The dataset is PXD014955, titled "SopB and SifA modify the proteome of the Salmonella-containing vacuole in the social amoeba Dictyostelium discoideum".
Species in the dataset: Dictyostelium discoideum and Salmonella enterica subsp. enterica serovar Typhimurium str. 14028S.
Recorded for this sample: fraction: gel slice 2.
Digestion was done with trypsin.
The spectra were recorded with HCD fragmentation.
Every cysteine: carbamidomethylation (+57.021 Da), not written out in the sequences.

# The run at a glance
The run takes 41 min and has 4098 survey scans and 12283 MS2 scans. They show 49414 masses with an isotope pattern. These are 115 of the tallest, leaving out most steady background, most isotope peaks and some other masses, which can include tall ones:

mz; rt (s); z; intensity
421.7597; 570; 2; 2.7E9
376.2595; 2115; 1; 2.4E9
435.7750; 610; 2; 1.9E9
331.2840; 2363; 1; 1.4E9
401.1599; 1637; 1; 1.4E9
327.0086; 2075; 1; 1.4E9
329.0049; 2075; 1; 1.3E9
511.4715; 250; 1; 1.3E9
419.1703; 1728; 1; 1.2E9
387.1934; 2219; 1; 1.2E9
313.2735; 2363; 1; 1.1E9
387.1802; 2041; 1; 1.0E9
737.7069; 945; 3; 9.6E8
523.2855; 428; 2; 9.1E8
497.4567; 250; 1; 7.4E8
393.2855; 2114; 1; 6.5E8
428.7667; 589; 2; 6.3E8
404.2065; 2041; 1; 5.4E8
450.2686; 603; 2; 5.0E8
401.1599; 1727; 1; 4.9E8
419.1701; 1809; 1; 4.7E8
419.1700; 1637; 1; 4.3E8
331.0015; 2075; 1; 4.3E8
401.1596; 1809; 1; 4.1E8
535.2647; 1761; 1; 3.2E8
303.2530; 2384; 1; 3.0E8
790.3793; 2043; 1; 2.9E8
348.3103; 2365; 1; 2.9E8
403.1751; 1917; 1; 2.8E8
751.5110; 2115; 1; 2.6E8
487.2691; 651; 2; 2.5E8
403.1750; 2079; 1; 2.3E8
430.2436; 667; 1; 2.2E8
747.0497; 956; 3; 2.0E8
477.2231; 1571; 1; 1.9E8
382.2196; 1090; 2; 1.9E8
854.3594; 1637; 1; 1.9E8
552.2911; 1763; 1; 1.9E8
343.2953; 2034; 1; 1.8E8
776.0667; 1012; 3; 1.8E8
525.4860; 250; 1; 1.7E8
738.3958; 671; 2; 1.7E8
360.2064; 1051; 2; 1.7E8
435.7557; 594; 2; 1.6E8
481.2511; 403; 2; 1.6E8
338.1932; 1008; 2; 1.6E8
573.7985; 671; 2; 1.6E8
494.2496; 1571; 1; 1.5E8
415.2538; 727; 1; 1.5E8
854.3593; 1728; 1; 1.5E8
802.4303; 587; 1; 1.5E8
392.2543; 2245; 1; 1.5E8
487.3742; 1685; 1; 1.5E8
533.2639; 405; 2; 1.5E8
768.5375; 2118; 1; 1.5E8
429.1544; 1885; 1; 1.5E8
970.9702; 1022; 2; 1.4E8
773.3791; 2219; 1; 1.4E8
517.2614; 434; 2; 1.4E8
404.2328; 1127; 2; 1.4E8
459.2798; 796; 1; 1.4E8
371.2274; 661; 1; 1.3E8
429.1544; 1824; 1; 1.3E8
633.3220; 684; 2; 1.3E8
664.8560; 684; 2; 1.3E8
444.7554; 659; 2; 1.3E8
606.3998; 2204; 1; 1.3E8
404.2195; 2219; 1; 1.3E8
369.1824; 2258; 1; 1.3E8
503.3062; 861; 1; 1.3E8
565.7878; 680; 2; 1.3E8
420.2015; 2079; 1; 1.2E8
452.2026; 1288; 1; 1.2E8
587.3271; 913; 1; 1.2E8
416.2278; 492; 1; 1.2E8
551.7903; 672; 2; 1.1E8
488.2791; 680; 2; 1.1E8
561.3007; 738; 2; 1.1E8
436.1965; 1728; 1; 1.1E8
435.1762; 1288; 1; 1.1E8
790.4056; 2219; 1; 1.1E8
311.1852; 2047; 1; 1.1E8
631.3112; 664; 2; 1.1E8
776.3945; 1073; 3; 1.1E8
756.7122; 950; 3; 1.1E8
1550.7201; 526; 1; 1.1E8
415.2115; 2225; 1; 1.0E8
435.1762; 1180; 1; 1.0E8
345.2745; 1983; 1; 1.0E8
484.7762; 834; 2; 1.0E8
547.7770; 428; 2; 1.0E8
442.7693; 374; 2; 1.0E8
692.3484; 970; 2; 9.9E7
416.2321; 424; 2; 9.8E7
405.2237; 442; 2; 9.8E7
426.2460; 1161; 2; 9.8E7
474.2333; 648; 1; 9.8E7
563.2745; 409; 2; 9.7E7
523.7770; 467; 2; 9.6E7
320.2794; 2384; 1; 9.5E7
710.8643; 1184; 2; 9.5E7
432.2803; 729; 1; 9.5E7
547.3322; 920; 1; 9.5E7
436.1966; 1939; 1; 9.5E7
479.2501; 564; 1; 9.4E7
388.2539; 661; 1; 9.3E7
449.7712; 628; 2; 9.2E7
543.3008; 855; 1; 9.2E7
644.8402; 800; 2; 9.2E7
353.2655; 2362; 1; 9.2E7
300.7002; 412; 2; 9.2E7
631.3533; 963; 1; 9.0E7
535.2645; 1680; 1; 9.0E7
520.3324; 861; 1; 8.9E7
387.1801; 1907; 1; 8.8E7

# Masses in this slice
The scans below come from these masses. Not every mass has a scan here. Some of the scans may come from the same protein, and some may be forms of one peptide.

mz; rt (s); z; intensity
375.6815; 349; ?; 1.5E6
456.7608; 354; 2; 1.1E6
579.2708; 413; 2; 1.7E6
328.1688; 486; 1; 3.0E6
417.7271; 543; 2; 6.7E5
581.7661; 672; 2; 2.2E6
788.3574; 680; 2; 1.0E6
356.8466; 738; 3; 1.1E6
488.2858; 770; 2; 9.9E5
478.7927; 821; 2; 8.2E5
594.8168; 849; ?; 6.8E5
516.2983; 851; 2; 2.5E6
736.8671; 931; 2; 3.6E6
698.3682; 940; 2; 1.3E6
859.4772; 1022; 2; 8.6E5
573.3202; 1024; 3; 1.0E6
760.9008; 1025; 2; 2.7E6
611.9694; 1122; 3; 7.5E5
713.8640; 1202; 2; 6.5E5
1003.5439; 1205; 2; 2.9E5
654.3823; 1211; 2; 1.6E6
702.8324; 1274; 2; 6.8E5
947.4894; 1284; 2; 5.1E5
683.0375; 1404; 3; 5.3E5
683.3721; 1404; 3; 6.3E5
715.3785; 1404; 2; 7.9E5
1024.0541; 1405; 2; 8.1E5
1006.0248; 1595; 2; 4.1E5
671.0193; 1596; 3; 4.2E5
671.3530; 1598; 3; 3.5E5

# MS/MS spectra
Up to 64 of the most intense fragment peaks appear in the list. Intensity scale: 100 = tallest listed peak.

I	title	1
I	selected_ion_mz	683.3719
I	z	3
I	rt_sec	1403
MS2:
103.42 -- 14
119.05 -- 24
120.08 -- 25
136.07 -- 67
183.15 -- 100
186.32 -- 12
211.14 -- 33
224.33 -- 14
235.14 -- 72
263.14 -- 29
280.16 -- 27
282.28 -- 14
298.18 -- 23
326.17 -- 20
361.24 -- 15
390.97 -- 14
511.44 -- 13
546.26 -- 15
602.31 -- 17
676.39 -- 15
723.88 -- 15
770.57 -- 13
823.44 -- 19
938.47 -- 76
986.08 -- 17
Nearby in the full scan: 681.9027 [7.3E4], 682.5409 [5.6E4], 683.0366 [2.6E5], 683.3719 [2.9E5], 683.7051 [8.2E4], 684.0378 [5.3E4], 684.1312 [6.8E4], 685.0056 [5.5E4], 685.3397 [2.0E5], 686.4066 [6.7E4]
Proposed peptides:
1. VYEPLPLSPIDFSIDTIK picked at isotope +1: probable, 90%
Fragment ions:
120.08,immonium F
136.07,immonium Y
183.15,int. PL-CO
211.14,int. PL
235.14,a2
263.14,b2
280.16,int. PLS-H2O
298.18,int. PLS
326.17,int. PID
361.24,y3
602.31,b5
676.39,y6
823.44,y7
938.47,y8

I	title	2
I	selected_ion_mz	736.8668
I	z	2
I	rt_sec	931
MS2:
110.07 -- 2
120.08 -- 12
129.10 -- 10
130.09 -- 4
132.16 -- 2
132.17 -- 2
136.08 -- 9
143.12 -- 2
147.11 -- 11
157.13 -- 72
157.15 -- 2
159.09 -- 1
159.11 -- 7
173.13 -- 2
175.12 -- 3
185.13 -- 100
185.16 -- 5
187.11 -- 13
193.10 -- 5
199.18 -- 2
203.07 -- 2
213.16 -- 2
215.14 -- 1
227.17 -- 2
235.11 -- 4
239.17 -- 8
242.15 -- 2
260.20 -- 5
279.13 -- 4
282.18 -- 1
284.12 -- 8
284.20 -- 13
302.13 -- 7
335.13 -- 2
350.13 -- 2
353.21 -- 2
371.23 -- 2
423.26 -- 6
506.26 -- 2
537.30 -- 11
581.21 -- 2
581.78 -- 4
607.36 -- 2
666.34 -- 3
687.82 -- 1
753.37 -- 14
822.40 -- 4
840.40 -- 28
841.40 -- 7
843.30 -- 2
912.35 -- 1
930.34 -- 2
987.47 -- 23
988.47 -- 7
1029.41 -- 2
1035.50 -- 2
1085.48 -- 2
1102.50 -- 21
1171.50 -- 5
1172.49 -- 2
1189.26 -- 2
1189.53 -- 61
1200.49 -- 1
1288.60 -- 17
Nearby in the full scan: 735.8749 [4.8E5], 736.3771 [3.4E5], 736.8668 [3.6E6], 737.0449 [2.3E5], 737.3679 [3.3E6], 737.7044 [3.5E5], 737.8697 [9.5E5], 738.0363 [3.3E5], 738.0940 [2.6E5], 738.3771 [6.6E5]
Proposed peptides:
1. ALVSDFSSENYLK: secure, 99%
Fragment ions:
120.08,immonium F
129.10,y1-H2O
130.09,y1-NH3
136.08,immonium Y
147.11,y1
157.13,a2
159.11,int. VS-CO
185.13,b2
185.16,int. LV-CO
187.11,int. VS
203.07,int. SD
213.16,int. LV
235.11,int. FS
260.20,y2
284.12,int. VSD-H2O
284.20,b3
302.13,int. VSD
350.13,int. SDF
353.21,b4-H2O
371.23,b4
423.26,y3
537.30,y4
666.34,y5
753.37,y6
822.40,y7-H2O
840.40,y7
987.47,y8
1085.48,y9-NH3
1102.50,y9
1189.53,y10
1288.60,y11

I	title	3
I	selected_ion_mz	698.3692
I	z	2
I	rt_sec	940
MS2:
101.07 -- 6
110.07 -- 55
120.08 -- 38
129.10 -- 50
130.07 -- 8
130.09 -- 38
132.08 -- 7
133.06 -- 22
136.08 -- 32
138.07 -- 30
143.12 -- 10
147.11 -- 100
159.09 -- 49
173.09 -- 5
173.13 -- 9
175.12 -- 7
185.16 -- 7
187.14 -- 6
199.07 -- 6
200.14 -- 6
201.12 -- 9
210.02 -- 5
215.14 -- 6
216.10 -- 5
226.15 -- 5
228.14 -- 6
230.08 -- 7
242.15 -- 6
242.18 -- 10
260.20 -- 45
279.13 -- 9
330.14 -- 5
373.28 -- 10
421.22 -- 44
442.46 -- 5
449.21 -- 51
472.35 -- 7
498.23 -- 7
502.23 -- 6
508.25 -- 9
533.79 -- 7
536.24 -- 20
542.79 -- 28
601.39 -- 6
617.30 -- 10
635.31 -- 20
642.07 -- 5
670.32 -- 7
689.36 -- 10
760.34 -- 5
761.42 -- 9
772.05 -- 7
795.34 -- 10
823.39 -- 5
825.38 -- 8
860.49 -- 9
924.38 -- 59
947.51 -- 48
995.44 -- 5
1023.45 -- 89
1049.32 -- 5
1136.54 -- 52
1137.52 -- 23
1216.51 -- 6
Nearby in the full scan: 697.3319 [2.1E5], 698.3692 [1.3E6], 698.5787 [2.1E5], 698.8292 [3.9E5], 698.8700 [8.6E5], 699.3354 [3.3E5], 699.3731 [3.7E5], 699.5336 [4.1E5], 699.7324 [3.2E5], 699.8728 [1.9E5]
Proposed peptides:
1. (pyro)-QSLHSVCEVLIK: secure, 99%
Fragment ions:
101.07,immonium Q
110.07,immonium H
129.10,y1-H2O
130.09,y1-NH3
147.11,y1
173.13,int. SL-CO
199.07,b2
201.12,int. SL
242.18,y2-H2O
260.20,y2
373.28,y3
421.22,a4
449.21,b4
472.35,y4
502.23,int. CEVL
508.25,a5
533.79,y9-H2O^2
536.24,b5
542.79,y9^2
601.39,y5
617.30,b6-H2O
635.31,b6
689.36,parent-H2O^2
761.42,y6
795.34,b7
860.49,y7
924.38,b8
947.51,y8
1023.45,b9
1136.54,b10

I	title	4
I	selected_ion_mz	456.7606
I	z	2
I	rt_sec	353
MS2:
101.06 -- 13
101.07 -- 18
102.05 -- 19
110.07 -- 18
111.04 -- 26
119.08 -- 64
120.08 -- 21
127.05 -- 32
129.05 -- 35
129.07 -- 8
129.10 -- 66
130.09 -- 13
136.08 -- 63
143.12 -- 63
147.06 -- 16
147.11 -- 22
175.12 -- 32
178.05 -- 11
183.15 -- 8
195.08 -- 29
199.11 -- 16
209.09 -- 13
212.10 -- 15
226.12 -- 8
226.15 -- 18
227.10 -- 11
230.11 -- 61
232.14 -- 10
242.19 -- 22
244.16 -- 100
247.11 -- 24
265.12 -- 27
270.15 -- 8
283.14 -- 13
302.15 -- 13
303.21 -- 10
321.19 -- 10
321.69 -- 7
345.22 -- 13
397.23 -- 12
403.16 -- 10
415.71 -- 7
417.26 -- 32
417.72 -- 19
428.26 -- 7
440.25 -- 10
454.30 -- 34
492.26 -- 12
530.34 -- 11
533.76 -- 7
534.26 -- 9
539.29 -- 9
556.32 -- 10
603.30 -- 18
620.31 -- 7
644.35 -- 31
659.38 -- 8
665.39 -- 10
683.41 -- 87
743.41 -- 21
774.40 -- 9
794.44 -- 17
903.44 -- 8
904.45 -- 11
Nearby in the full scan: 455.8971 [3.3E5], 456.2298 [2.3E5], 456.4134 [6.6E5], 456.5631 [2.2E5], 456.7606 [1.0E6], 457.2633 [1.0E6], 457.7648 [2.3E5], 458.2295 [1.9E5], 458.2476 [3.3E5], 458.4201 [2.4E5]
Proposed peptides:
1. TQGATPLPK: secure, 99%
Fragment ions:
101.07,immonium Q
129.10,y1-H2O
130.09,y1-NH3
147.11,y1
212.10,b2-H2O
226.15,y2-H2O
230.11,b2
244.16,y2
397.23,y8-H2O^2
454.30,y4
665.39,y7-H2O
683.41,y7
794.44,y8-NH3

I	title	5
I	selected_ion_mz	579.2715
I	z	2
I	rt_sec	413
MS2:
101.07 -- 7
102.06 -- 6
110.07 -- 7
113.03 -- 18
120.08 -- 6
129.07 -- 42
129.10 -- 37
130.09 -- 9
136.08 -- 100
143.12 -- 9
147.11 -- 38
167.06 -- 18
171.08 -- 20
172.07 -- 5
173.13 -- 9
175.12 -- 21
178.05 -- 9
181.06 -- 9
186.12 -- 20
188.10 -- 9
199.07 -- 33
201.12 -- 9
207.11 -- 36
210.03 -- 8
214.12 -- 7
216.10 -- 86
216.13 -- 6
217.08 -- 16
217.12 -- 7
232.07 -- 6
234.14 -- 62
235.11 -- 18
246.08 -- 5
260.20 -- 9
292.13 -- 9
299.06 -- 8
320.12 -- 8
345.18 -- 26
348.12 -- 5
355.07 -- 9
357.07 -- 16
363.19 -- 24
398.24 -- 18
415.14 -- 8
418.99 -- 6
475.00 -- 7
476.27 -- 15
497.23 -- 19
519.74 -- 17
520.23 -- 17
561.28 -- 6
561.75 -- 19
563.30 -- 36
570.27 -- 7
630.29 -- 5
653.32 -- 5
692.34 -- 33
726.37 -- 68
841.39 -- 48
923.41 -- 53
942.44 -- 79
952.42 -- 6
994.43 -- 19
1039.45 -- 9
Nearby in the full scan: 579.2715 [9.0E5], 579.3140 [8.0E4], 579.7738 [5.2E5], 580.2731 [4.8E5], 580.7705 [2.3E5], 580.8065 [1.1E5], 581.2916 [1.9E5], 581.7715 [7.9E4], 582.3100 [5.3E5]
Proposed peptides:
1. TNTDYSLESK: secure, 99%
Fragment ions:
102.06,immonium E
129.10,y1-H2O
130.09,y1-NH3
136.08,immonium Y
147.11,y1
173.13,int. SL-CO
188.10,a2
199.07,b2-NH3
201.12,int. SL
216.10,b2
216.13,y2-H2O
217.08,int. TD
217.12,y2-NH3
234.14,y2
345.18,y3-H2O
363.19,y3
415.14,b4-NH3
476.27,y4
519.74,y9-H2O^2
520.23,y9-NH3^2
563.30,y5
570.27,parent-H2O^2
726.37,y6
841.39,y7
942.44,y8
1039.45,y9-NH3

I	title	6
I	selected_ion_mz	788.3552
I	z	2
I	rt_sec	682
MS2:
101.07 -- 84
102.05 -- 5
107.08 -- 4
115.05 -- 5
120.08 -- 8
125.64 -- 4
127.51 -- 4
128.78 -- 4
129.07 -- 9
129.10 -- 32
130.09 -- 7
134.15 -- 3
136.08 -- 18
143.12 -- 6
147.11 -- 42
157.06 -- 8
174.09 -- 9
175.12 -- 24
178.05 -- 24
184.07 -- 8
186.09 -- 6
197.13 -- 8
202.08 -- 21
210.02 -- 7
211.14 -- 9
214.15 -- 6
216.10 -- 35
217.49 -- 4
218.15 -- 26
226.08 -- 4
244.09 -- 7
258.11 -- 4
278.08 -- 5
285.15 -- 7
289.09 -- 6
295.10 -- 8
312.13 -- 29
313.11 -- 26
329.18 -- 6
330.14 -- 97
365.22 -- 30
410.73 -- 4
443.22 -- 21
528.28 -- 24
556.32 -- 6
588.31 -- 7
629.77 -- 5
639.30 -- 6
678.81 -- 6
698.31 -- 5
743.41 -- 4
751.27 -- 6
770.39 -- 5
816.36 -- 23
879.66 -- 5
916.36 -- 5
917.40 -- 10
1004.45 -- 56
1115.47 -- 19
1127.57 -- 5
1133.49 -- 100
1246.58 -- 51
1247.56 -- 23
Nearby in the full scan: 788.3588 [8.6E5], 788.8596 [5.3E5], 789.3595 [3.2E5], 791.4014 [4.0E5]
Proposed peptides:
1. NSQIESTCQYFAK: secure, 99%
Fragment ions:
101.07,immonium Q
102.05,immonium E
120.08,immonium F
129.10,y1-H2O
130.09,y1-NH3
136.08,immonium Y
147.11,y1
174.09,a2
184.07,b2-H2O
202.08,b2
216.10,int. SQ
218.15,y2
289.09,int. CQ
312.13,b3-H2O
313.11,b3-NH3
329.18,int. SQI
330.14,b3
365.22,y3
443.22,b4
528.28,y4
678.81,y11-H2O^2
816.36,y6
1004.45,y8
1115.47,y9-H2O
1133.49,y9
1246.58,y10

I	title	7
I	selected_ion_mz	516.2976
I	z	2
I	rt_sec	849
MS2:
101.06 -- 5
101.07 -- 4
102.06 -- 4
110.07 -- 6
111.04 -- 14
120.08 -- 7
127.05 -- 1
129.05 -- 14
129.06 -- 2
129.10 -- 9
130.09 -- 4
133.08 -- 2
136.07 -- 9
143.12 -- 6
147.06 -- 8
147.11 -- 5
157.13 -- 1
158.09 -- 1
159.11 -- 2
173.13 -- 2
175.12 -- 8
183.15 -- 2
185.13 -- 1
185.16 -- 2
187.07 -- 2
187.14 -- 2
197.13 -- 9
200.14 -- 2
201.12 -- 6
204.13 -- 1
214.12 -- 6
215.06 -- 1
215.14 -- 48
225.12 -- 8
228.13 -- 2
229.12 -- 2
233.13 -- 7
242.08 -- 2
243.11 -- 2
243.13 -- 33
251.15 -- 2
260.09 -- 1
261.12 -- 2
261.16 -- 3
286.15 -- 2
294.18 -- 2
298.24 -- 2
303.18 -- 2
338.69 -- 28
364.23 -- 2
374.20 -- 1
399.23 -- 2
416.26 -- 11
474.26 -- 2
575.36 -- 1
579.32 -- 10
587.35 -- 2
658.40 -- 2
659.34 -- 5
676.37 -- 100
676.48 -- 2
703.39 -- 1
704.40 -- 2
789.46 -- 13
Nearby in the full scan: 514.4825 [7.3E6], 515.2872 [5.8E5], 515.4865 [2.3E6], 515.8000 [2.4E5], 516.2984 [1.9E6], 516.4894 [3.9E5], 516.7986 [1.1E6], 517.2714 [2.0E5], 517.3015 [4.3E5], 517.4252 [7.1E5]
Proposed peptides:
1. EIIPYLQR: secure, 99%
Fragment ions:
101.07,immonium Q
102.06,a1
136.07,immonium Y
158.09,y1-NH3
175.12,y1
215.14,a2
225.12,b2-H2O
233.13,int. PY-CO
243.13,b2
261.12,int. PY
286.15,y2-NH3
303.18,y2
338.69,y5^2
374.20,int. IPY
399.23,y3-NH3
416.26,y3
579.32,y4
659.34,y5-NH3
676.37,y5
789.46,y6

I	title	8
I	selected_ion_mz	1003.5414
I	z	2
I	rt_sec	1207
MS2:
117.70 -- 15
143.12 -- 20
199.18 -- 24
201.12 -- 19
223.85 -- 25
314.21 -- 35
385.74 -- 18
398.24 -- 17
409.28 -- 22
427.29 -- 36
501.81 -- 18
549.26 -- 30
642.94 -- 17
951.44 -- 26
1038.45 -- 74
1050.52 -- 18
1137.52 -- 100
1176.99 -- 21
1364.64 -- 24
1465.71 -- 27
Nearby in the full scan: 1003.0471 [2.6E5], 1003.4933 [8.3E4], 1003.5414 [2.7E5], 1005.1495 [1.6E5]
Proposed peptides:
1. ILSLLTNIVSSTDVSGGGSGK picked at isotope +1: probable, 90%
Fragment ions:
199.18,a2
201.12,int. LS
314.21,b3
409.28,b4-H2O
427.29,b4
549.26,y7
951.44,y11
1038.45,y12
1465.71,y16

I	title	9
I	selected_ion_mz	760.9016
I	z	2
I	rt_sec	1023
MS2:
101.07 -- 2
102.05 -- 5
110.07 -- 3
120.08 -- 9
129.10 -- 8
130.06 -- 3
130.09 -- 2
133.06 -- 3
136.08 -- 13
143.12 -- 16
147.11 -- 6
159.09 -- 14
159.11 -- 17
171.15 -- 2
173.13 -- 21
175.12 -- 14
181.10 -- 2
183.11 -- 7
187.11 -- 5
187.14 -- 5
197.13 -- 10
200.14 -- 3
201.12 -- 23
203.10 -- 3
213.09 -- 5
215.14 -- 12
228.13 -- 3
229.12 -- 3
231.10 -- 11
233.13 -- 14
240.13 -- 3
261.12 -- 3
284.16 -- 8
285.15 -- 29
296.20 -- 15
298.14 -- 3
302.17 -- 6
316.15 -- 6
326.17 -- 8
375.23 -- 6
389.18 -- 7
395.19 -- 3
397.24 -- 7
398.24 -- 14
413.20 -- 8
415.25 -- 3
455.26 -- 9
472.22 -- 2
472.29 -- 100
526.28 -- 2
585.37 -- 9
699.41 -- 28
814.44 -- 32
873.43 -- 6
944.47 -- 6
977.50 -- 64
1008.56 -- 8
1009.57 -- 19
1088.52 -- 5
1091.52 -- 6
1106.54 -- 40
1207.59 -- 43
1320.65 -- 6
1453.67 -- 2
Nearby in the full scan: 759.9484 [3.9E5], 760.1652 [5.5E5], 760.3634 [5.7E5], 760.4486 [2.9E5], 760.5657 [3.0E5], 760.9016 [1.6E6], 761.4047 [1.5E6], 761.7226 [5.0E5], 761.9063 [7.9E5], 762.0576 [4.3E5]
Proposed peptides:
1. LSLTEYDNIPSIR: secure, 99%
Fragment ions:
102.05,immonium E
136.08,immonium Y
173.13,a2
175.12,y1
183.11,b2-H2O
187.14,int. LT-CO
197.13,int. LT-H2O
200.14,int. NI-CO
201.12,b2
203.10,int. TE-CO
213.09,int. TE-H2O
215.14,int. LT
228.13,int. NI
231.10,int. TE
284.16,int. SLT-H2O
296.20,b3-H2O
302.17,int. SLT
375.23,y3
397.24,b4-H2O
415.25,b4
455.26,y4-NH3
472.29,y4
526.28,b5-H2O
585.37,y5
699.41,y6
814.44,y7
977.50,y8
1088.52,y9-H2O
1106.54,y9
1207.59,y10

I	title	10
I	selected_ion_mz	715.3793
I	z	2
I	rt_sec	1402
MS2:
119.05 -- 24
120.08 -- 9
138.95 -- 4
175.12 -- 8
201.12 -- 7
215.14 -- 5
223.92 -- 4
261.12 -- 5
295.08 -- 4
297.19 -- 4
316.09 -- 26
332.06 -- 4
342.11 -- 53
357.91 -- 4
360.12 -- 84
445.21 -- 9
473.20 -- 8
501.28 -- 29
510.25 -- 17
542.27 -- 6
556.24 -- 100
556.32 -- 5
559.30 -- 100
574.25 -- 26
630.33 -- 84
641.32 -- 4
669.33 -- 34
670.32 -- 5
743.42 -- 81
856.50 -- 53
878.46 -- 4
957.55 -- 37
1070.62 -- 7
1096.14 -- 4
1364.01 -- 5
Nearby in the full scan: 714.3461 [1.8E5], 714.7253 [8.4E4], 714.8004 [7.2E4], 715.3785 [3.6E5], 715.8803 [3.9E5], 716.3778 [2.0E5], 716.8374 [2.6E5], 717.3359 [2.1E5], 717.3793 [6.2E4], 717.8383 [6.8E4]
Proposed peptides:
1. (pyro)-QTM(ox)LTLLAPWTR: secure, 99%
Fragment ions:
175.12,y1
215.14,int. LT
261.12,int. M(ox)L
342.11,b3-H2O
360.12,b3
445.21,a4
473.20,b4
510.25,b5-CH4SO
542.27,y4-NH3
556.24,b5-H2O
559.30,y4
574.25,b5
630.33,y5
669.33,b6-H2O
743.42,y6
856.50,y7
957.55,y8

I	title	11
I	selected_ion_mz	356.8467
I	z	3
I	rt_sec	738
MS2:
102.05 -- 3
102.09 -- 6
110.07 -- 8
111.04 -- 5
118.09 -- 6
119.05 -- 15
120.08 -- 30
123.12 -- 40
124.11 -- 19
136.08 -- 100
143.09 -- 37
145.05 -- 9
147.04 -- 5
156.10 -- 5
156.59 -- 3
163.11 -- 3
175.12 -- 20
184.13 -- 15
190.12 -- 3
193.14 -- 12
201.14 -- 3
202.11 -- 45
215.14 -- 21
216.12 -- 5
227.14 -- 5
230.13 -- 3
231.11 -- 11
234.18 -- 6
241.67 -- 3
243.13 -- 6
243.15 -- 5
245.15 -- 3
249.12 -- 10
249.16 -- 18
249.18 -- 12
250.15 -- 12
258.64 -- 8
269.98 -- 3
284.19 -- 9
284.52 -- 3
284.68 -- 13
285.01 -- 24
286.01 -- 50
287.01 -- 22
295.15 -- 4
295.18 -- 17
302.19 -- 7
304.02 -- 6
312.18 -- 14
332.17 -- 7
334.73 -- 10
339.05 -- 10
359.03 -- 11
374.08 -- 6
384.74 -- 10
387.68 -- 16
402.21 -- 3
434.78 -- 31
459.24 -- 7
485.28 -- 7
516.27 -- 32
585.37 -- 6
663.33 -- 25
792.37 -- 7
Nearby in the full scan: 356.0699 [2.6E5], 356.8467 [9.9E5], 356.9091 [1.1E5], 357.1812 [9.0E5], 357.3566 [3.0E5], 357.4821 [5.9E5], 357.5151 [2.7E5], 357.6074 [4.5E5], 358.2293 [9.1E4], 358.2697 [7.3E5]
Proposed peptides:
1. YLEFGFHR: secure, 99%
Fragment ions:
102.05,immonium E
110.07,immonium H
120.08,immonium F
136.08,immonium Y
156.59,y2^2
175.12,y1
230.13,y3^2
249.16,a2
258.64,y4^2
295.15,y2-NH3
312.18,y2
332.17,y5^2
387.68,y6-H2O^2
459.24,y3
516.27,y4
663.33,y5
792.37,y6

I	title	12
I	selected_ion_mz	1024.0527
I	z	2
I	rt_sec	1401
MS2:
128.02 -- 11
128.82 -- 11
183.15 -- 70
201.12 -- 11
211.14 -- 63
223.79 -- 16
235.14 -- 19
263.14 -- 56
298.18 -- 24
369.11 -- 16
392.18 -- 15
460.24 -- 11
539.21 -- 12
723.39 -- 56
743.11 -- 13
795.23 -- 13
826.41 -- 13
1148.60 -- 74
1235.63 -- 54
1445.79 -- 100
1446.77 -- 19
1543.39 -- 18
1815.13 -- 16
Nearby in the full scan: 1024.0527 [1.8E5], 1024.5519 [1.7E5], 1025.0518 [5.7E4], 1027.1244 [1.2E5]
Proposed peptides:
1. VYEPLPLSPIDFSIDTIK: probable, 90%
Fragment ions:
183.15,int. PL-CO
201.12,int. LS
211.14,int. PL
235.14,a2
263.14,b2
298.18,int. PLS
392.18,b3
723.39,y13^2
1148.60,y10
1235.63,y11
1445.79,y13

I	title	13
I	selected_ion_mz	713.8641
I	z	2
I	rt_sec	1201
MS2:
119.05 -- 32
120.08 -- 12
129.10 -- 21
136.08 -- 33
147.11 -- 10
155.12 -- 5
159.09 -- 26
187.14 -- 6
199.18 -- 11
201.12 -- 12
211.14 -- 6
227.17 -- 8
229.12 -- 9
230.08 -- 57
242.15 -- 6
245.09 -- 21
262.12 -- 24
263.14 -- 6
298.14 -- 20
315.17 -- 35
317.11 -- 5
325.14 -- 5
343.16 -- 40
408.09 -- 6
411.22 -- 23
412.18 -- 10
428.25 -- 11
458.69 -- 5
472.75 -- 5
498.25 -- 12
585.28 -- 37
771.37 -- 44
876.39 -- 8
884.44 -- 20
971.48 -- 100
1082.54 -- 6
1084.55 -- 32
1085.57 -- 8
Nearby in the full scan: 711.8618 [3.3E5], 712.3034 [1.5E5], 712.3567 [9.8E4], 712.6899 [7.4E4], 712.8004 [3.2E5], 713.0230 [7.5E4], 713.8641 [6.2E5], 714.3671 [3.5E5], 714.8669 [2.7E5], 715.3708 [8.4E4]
Proposed peptides:
1. GGDLLSLWSSTYK: secure, 99%
Fragment ions:
129.10,y1-H2O
136.08,immonium Y
147.11,y1
159.09,immonium W
199.18,int. LL-CO
201.12,int. LS
227.17,int. LL
229.12,int. DL
230.08,b3
315.17,a4
343.16,b4
411.22,y3
498.25,y4
585.28,y5
771.37,y6
884.44,y7
971.48,y8
1084.55,y9

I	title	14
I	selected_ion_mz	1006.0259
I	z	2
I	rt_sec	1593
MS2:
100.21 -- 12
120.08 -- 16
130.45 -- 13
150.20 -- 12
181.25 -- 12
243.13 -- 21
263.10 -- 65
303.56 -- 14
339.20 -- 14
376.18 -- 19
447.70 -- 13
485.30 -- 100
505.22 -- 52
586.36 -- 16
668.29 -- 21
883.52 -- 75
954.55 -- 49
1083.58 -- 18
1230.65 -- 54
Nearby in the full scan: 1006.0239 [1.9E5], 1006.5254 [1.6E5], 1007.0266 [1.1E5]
Proposed peptides:
1. DFLEYLFEAPLSTPIQK: secure, 99%
Fragment ions:
120.08,immonium F
243.13,int. LE
263.10,b2
339.20,int. PIQ
376.18,b3
485.30,y4
505.22,b4
586.36,y5
668.29,b5
883.52,y8
954.55,y9
1083.58,y10
1230.65,y11

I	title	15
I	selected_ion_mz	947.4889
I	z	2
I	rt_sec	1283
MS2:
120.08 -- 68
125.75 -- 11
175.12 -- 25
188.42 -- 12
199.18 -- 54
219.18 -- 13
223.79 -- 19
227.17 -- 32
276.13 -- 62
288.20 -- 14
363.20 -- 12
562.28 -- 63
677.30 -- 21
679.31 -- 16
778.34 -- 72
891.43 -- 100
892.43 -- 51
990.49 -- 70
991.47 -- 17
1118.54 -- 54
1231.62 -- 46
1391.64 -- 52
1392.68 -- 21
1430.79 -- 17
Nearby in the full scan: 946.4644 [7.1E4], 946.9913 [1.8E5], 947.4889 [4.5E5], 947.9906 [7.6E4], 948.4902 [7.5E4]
Proposed peptides:
1. LIFQCLQVLTDNCLR picked at isotope +1: probable, 95%
Fragment ions:
120.08,immonium F
175.12,y1
199.18,a2
227.17,b2
276.13,int. FQ
288.20,y2
562.28,y4
677.30,y5
891.43,y7

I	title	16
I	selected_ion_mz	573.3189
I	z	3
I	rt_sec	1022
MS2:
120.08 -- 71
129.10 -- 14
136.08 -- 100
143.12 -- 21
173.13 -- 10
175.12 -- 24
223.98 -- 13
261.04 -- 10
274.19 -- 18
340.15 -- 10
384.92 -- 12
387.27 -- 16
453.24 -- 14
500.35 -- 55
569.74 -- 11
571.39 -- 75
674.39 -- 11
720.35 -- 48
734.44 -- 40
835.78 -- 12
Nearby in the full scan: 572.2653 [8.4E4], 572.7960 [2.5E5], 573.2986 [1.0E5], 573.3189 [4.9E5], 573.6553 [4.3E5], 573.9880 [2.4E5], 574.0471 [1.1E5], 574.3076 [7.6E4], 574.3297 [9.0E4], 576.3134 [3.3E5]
Proposed peptides:
1. LPNQLTETSYAIIVR: secure, 99%
Fragment ions:
136.08,immonium Y
175.12,y1
274.19,y2
387.27,y3
453.24,b4
500.35,y4
571.39,y5
734.44,y6

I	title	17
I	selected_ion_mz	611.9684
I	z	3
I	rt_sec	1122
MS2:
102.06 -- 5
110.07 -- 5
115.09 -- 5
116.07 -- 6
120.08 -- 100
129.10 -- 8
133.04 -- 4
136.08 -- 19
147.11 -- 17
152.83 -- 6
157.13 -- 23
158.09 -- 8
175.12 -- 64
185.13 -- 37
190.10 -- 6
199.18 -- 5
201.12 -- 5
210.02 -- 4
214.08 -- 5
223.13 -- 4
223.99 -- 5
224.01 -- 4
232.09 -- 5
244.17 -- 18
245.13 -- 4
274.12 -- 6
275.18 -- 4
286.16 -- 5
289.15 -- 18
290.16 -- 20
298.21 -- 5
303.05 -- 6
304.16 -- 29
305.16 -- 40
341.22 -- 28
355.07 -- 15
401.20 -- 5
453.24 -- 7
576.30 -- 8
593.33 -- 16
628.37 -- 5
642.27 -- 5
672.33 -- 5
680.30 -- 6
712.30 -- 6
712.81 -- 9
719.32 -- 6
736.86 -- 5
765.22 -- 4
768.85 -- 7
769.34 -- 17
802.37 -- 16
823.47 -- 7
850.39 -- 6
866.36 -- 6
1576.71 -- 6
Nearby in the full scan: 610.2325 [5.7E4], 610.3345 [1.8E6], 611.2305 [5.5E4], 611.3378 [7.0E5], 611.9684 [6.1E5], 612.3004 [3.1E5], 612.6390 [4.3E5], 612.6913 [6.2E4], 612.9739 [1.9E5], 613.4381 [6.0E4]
Proposed peptides:
1. LALLCLFHM(ox)VSNDER: favoured, 65%
2. other: outside chance, 35%
Fragment ions:
102.06,immonium E
110.07,immonium H
120.08,immonium F
133.04,immonium C(cam)
157.13,a2
158.09,y1-NH3
175.12,y1
185.13,b2
274.12,int. LC
298.21,b3
304.16,y2
680.30,y11-CH4SO^2
712.30,y11^2
712.81,y11^2 isotope
719.32,y6
768.85,y12^2
802.37,y7-CH4SO
866.36,y7

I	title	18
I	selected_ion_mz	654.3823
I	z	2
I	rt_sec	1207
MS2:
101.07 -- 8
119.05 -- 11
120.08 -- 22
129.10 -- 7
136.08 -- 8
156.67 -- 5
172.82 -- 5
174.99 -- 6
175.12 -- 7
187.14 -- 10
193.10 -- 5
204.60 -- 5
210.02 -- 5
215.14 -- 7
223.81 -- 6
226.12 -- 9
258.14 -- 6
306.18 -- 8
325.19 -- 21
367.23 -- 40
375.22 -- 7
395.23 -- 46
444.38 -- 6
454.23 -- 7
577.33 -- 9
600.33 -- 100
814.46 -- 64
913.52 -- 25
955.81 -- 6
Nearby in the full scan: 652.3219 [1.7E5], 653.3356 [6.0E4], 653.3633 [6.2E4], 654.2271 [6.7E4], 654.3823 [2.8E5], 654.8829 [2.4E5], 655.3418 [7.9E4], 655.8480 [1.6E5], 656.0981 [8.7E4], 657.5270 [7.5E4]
Proposed peptides:
1. (pyro)-QGLLVTIPQVEK: probable, 90%
Fragment ions:
101.07,immonium Q
129.10,y1-H2O
187.14,int. TI-CO
215.14,int. TI
226.12,int. PQ
258.14,y2-H2O
325.19,int. PQV
367.23,a4
375.22,y3
395.23,b4
454.23,int. PQVE
577.33,b6-H2O
600.33,y5
814.46,y7
913.52,y8

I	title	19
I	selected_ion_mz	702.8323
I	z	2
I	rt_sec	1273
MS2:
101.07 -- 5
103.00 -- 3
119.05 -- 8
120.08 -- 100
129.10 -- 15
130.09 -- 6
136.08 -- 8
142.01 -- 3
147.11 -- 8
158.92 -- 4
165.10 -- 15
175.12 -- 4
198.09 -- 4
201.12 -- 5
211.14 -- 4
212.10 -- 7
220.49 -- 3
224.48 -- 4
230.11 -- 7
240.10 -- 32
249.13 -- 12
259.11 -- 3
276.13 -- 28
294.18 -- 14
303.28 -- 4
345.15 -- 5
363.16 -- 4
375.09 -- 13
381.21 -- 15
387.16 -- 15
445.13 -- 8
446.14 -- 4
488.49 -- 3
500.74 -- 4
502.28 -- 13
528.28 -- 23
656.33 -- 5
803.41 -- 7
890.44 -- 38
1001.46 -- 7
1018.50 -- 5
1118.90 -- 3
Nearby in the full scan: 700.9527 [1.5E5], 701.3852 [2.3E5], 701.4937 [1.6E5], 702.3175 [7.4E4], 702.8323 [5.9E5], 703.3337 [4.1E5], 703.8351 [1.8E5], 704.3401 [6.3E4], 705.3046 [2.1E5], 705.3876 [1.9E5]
Proposed peptides:
1. (pyro)-QQFQSFQFSFK: secure, 99%
Fragment ions:
101.07,immonium Q
120.08,immonium F
129.10,y1-H2O
130.09,y1-NH3
147.11,y1
212.10,a2
240.10,b2
276.13,int. QF
294.18,y2
345.15,int. FQS-H2O
363.16,int. FQS
381.21,y3
387.16,b3
500.74,y8-H2O^2
528.28,y4
656.33,y5
803.41,y6
890.44,y7
1001.46,y8-NH3
1018.50,y8

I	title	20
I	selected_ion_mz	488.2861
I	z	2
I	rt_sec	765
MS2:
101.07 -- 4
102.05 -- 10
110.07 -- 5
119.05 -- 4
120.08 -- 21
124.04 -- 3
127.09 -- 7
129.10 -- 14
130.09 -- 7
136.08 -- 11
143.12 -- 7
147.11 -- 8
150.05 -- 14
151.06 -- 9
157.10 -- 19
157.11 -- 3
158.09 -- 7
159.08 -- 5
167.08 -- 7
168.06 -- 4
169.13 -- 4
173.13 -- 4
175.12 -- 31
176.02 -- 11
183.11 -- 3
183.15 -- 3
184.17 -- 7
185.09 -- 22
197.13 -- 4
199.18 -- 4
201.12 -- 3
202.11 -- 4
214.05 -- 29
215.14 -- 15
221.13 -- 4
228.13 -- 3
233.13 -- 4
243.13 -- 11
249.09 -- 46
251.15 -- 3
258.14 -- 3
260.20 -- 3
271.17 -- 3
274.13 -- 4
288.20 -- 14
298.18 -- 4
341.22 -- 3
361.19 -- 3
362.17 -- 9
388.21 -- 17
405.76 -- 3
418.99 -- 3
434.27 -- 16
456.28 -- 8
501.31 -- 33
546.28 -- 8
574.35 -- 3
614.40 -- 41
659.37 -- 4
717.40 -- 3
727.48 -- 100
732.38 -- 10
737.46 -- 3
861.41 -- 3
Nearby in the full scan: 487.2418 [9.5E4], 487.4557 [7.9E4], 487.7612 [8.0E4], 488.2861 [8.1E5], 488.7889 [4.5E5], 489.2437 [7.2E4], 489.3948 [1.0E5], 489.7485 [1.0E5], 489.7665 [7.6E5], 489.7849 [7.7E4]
Proposed peptides:
1. TM(ox)LINVLR: secure, 99%
Fragment ions:
157.11,y1-H2O
158.09,y1-NH3
175.12,y1
185.09,b2-CH4SO
228.13,int. IN
249.09,b2
271.17,y2-NH3
288.20,y2
298.18,b3-CH4SO
341.22,int. LIN
362.17,b3
456.28,parent-CH4SO^2
501.31,y4
614.40,y5
727.48,y6

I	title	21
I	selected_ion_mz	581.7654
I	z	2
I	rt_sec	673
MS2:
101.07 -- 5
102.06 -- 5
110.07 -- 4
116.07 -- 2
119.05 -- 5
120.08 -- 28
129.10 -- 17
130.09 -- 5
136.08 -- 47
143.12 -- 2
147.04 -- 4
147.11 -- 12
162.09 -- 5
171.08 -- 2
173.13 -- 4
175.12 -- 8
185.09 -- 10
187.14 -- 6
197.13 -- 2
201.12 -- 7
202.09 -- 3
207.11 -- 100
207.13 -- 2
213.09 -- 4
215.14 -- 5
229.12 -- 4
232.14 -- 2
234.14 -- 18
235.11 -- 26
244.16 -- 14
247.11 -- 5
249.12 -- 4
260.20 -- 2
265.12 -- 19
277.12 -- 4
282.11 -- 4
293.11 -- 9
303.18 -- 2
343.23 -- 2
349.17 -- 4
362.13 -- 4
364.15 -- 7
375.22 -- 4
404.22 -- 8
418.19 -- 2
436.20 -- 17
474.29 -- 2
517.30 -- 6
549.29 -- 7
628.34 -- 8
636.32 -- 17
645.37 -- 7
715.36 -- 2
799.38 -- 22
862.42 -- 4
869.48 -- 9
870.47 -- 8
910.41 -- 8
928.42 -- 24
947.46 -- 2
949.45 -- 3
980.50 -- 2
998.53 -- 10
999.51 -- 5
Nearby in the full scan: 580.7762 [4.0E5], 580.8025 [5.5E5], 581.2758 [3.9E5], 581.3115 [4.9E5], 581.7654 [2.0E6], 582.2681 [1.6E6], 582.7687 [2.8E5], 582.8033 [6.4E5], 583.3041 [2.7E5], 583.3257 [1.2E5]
Proposed peptides:
1. SFEYSLSDSK: secure, 99%
Fragment ions:
102.06,immonium E
120.08,immonium F
129.10,y1-H2O
130.09,y1-NH3
136.08,immonium Y
147.11,y1
173.13,int. SL-CO
201.12,int. SL
207.11,a2
234.14,y2
235.11,b2
249.12,int. FE-CO
265.12,int. EY-CO
277.12,int. FE
293.11,int. EY
349.17,y3
364.15,b3
418.19,y4-H2O
436.20,y4
549.29,y5
636.32,y6
799.38,y7
910.41,y8-H2O
928.42,y8

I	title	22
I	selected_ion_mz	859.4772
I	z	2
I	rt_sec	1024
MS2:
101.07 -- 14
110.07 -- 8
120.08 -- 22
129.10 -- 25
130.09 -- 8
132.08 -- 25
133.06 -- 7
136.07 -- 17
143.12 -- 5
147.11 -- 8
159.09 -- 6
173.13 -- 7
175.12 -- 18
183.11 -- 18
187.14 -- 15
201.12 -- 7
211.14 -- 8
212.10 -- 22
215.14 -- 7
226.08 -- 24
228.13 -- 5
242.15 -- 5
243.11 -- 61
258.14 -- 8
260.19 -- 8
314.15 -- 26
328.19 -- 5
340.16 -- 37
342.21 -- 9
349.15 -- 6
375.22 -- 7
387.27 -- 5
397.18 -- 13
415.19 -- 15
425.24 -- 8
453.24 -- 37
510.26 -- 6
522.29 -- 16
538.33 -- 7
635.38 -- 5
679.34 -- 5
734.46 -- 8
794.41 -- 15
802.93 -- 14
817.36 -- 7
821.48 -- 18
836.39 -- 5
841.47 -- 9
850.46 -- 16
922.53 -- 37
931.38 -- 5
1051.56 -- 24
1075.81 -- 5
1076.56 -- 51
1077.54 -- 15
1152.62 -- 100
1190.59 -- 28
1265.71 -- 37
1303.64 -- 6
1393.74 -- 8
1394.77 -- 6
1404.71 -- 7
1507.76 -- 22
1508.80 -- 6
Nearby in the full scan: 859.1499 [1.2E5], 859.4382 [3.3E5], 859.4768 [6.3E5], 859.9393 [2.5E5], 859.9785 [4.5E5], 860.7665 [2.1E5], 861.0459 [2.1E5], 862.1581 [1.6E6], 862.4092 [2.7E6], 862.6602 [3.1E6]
Same neutral mass as scan 16, at another charge and at about the same time. Recurring here: that scan's b4, y1, y3 and y6.
Proposed peptides:
1. LPNQLTETSYAIIVR: secure, 99%
Fragment ions:
101.07,immonium Q
136.07,immonium Y
175.12,y1
211.14,b2
340.16,int. PNQ
387.27,y3
453.24,b4
734.46,y6
794.41,y14-NH3^2
802.93,y14^2
821.48,y7
850.46,parent-H2O^2
922.53,y8
1051.56,y9
1152.62,y10
1265.71,y11
1393.74,y12
Probably mixed in: NQATLNPENTIFDIK (2+), giving y1 147.11, b2 243.11, y2 260.19, b3 314.15, y3 375.22, b4 415.19, y4 522.29, y5 635.38, y9 1076.56, y10 1190.59

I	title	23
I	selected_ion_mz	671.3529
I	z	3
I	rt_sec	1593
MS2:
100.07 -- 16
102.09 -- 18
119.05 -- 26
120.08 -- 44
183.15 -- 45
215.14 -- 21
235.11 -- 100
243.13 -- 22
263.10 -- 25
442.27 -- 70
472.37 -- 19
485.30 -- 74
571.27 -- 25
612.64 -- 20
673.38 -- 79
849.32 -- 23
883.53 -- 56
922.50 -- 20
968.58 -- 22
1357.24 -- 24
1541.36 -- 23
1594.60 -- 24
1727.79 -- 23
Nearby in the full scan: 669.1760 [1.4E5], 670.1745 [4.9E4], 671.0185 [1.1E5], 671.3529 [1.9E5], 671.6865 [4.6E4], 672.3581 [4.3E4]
Proposed peptides:
1. DFLEYLFEAPLSTPIQK picked at isotope +1: probable, 90%
Fragment ions:
120.08,immonium F
215.14,int. LE-CO
235.11,a2
243.13,int. LE
263.10,b2
442.27,y8^2
485.30,y4
673.38,y6
883.53,y8

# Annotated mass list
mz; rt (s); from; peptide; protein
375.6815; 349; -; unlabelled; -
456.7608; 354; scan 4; TQGATPLPK; Uncharacterized protein (Q55GV6)
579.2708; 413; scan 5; TNTDYSLESK; Uncharacterized protein (Q55GV6)
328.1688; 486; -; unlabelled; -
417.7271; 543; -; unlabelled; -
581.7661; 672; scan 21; SFEYSLSDSK; Uncharacterized protein (Q55GV6)
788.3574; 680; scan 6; NSQIESTCQYFAK; Uncharacterized protein (Q55GV6)
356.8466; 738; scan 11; YLEFGFHR; Uncharacterized protein (Q55GV6)
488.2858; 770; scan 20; TM(ox)LINVLR; Uncharacterized protein (Q55GV6)
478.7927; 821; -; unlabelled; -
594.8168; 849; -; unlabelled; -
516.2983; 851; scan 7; EIIPYLQR; Uncharacterized protein (Q55GV6)
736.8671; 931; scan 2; ALVSDFSSENYLK; Uncharacterized protein (Q55GV6)
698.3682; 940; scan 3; (pyro)-QSLHSVCEVLIK; Uncharacterized protein (Q55GV6)
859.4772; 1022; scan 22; LPNQLTETSYAIIVR; Uncharacterized protein (Q55GV6)
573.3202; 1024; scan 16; LPNQLTETSYAIIVR; Uncharacterized protein (Q55GV6)
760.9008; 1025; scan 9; LSLTEYDNIPSIR; Uncharacterized protein (Q55GV6)
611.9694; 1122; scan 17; LALLCLFHM(ox)VSNDER (uncertain); Uncharacterized protein (Q55GV6), if the peptide is right
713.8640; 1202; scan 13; GGDLLSLWSSTYK; Uncharacterized protein (Q55GV6)
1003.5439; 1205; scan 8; ILSLLTNIVSSTDVSGGGSGK picked at isotope +1; Uncharacterized protein (Q55GV6)
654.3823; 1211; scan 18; (pyro)-QGLLVTIPQVEK; Uncharacterized protein (Q55GV6)
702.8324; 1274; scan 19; (pyro)-QQFQSFQFSFK; Uncharacterized protein (Q55GV6)
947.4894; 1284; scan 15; LIFQCLQVLTDNCLR picked at isotope +1; Uncharacterized protein (Q55GV6)
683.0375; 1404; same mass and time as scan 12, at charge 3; VYEPLPLSPIDFSIDTIK; Uncharacterized protein (Q55GV6)
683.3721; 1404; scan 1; VYEPLPLSPIDFSIDTIK picked at isotope +1; Uncharacterized protein (Q55GV6)
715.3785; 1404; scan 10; (pyro)-QTM(ox)LTLLAPWTR; Uncharacterized protein (Q55GV6)
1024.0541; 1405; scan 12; VYEPLPLSPIDFSIDTIK; Uncharacterized protein (Q55GV6)
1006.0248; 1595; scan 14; DFLEYLFEAPLSTPIQK; Uncharacterized protein (Q55GV6)
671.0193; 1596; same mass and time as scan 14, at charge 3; DFLEYLFEAPLSTPIQK; Uncharacterized protein (Q55GV6)
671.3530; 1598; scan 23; DFLEYLFEAPLSTPIQK picked at isotope +1; Uncharacterized protein (Q55GV6)

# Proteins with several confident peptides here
- Scans 1, 2, 3, 4, 5, 6, 7, 8, 9, 10, 11, 12, 13, 14, 15, 16, 18, 19, 20, 21, 22 and 23: 19 peptides of Uncharacterized protein (DDB_G0267496, Q55GV6). These scans cover residues 60-71, 97-108, 411-431, 517-529, 624-633, 1014-1026, 1085-1099, 1129-1136, 1186-1198, 1303-1314, 1412-1421, 1452-1469, 1642-1649, 1723-1758, 1874-1890, 1906-1914 and 2143-2153 of its 2278 residues. Scan 17 may belong here too.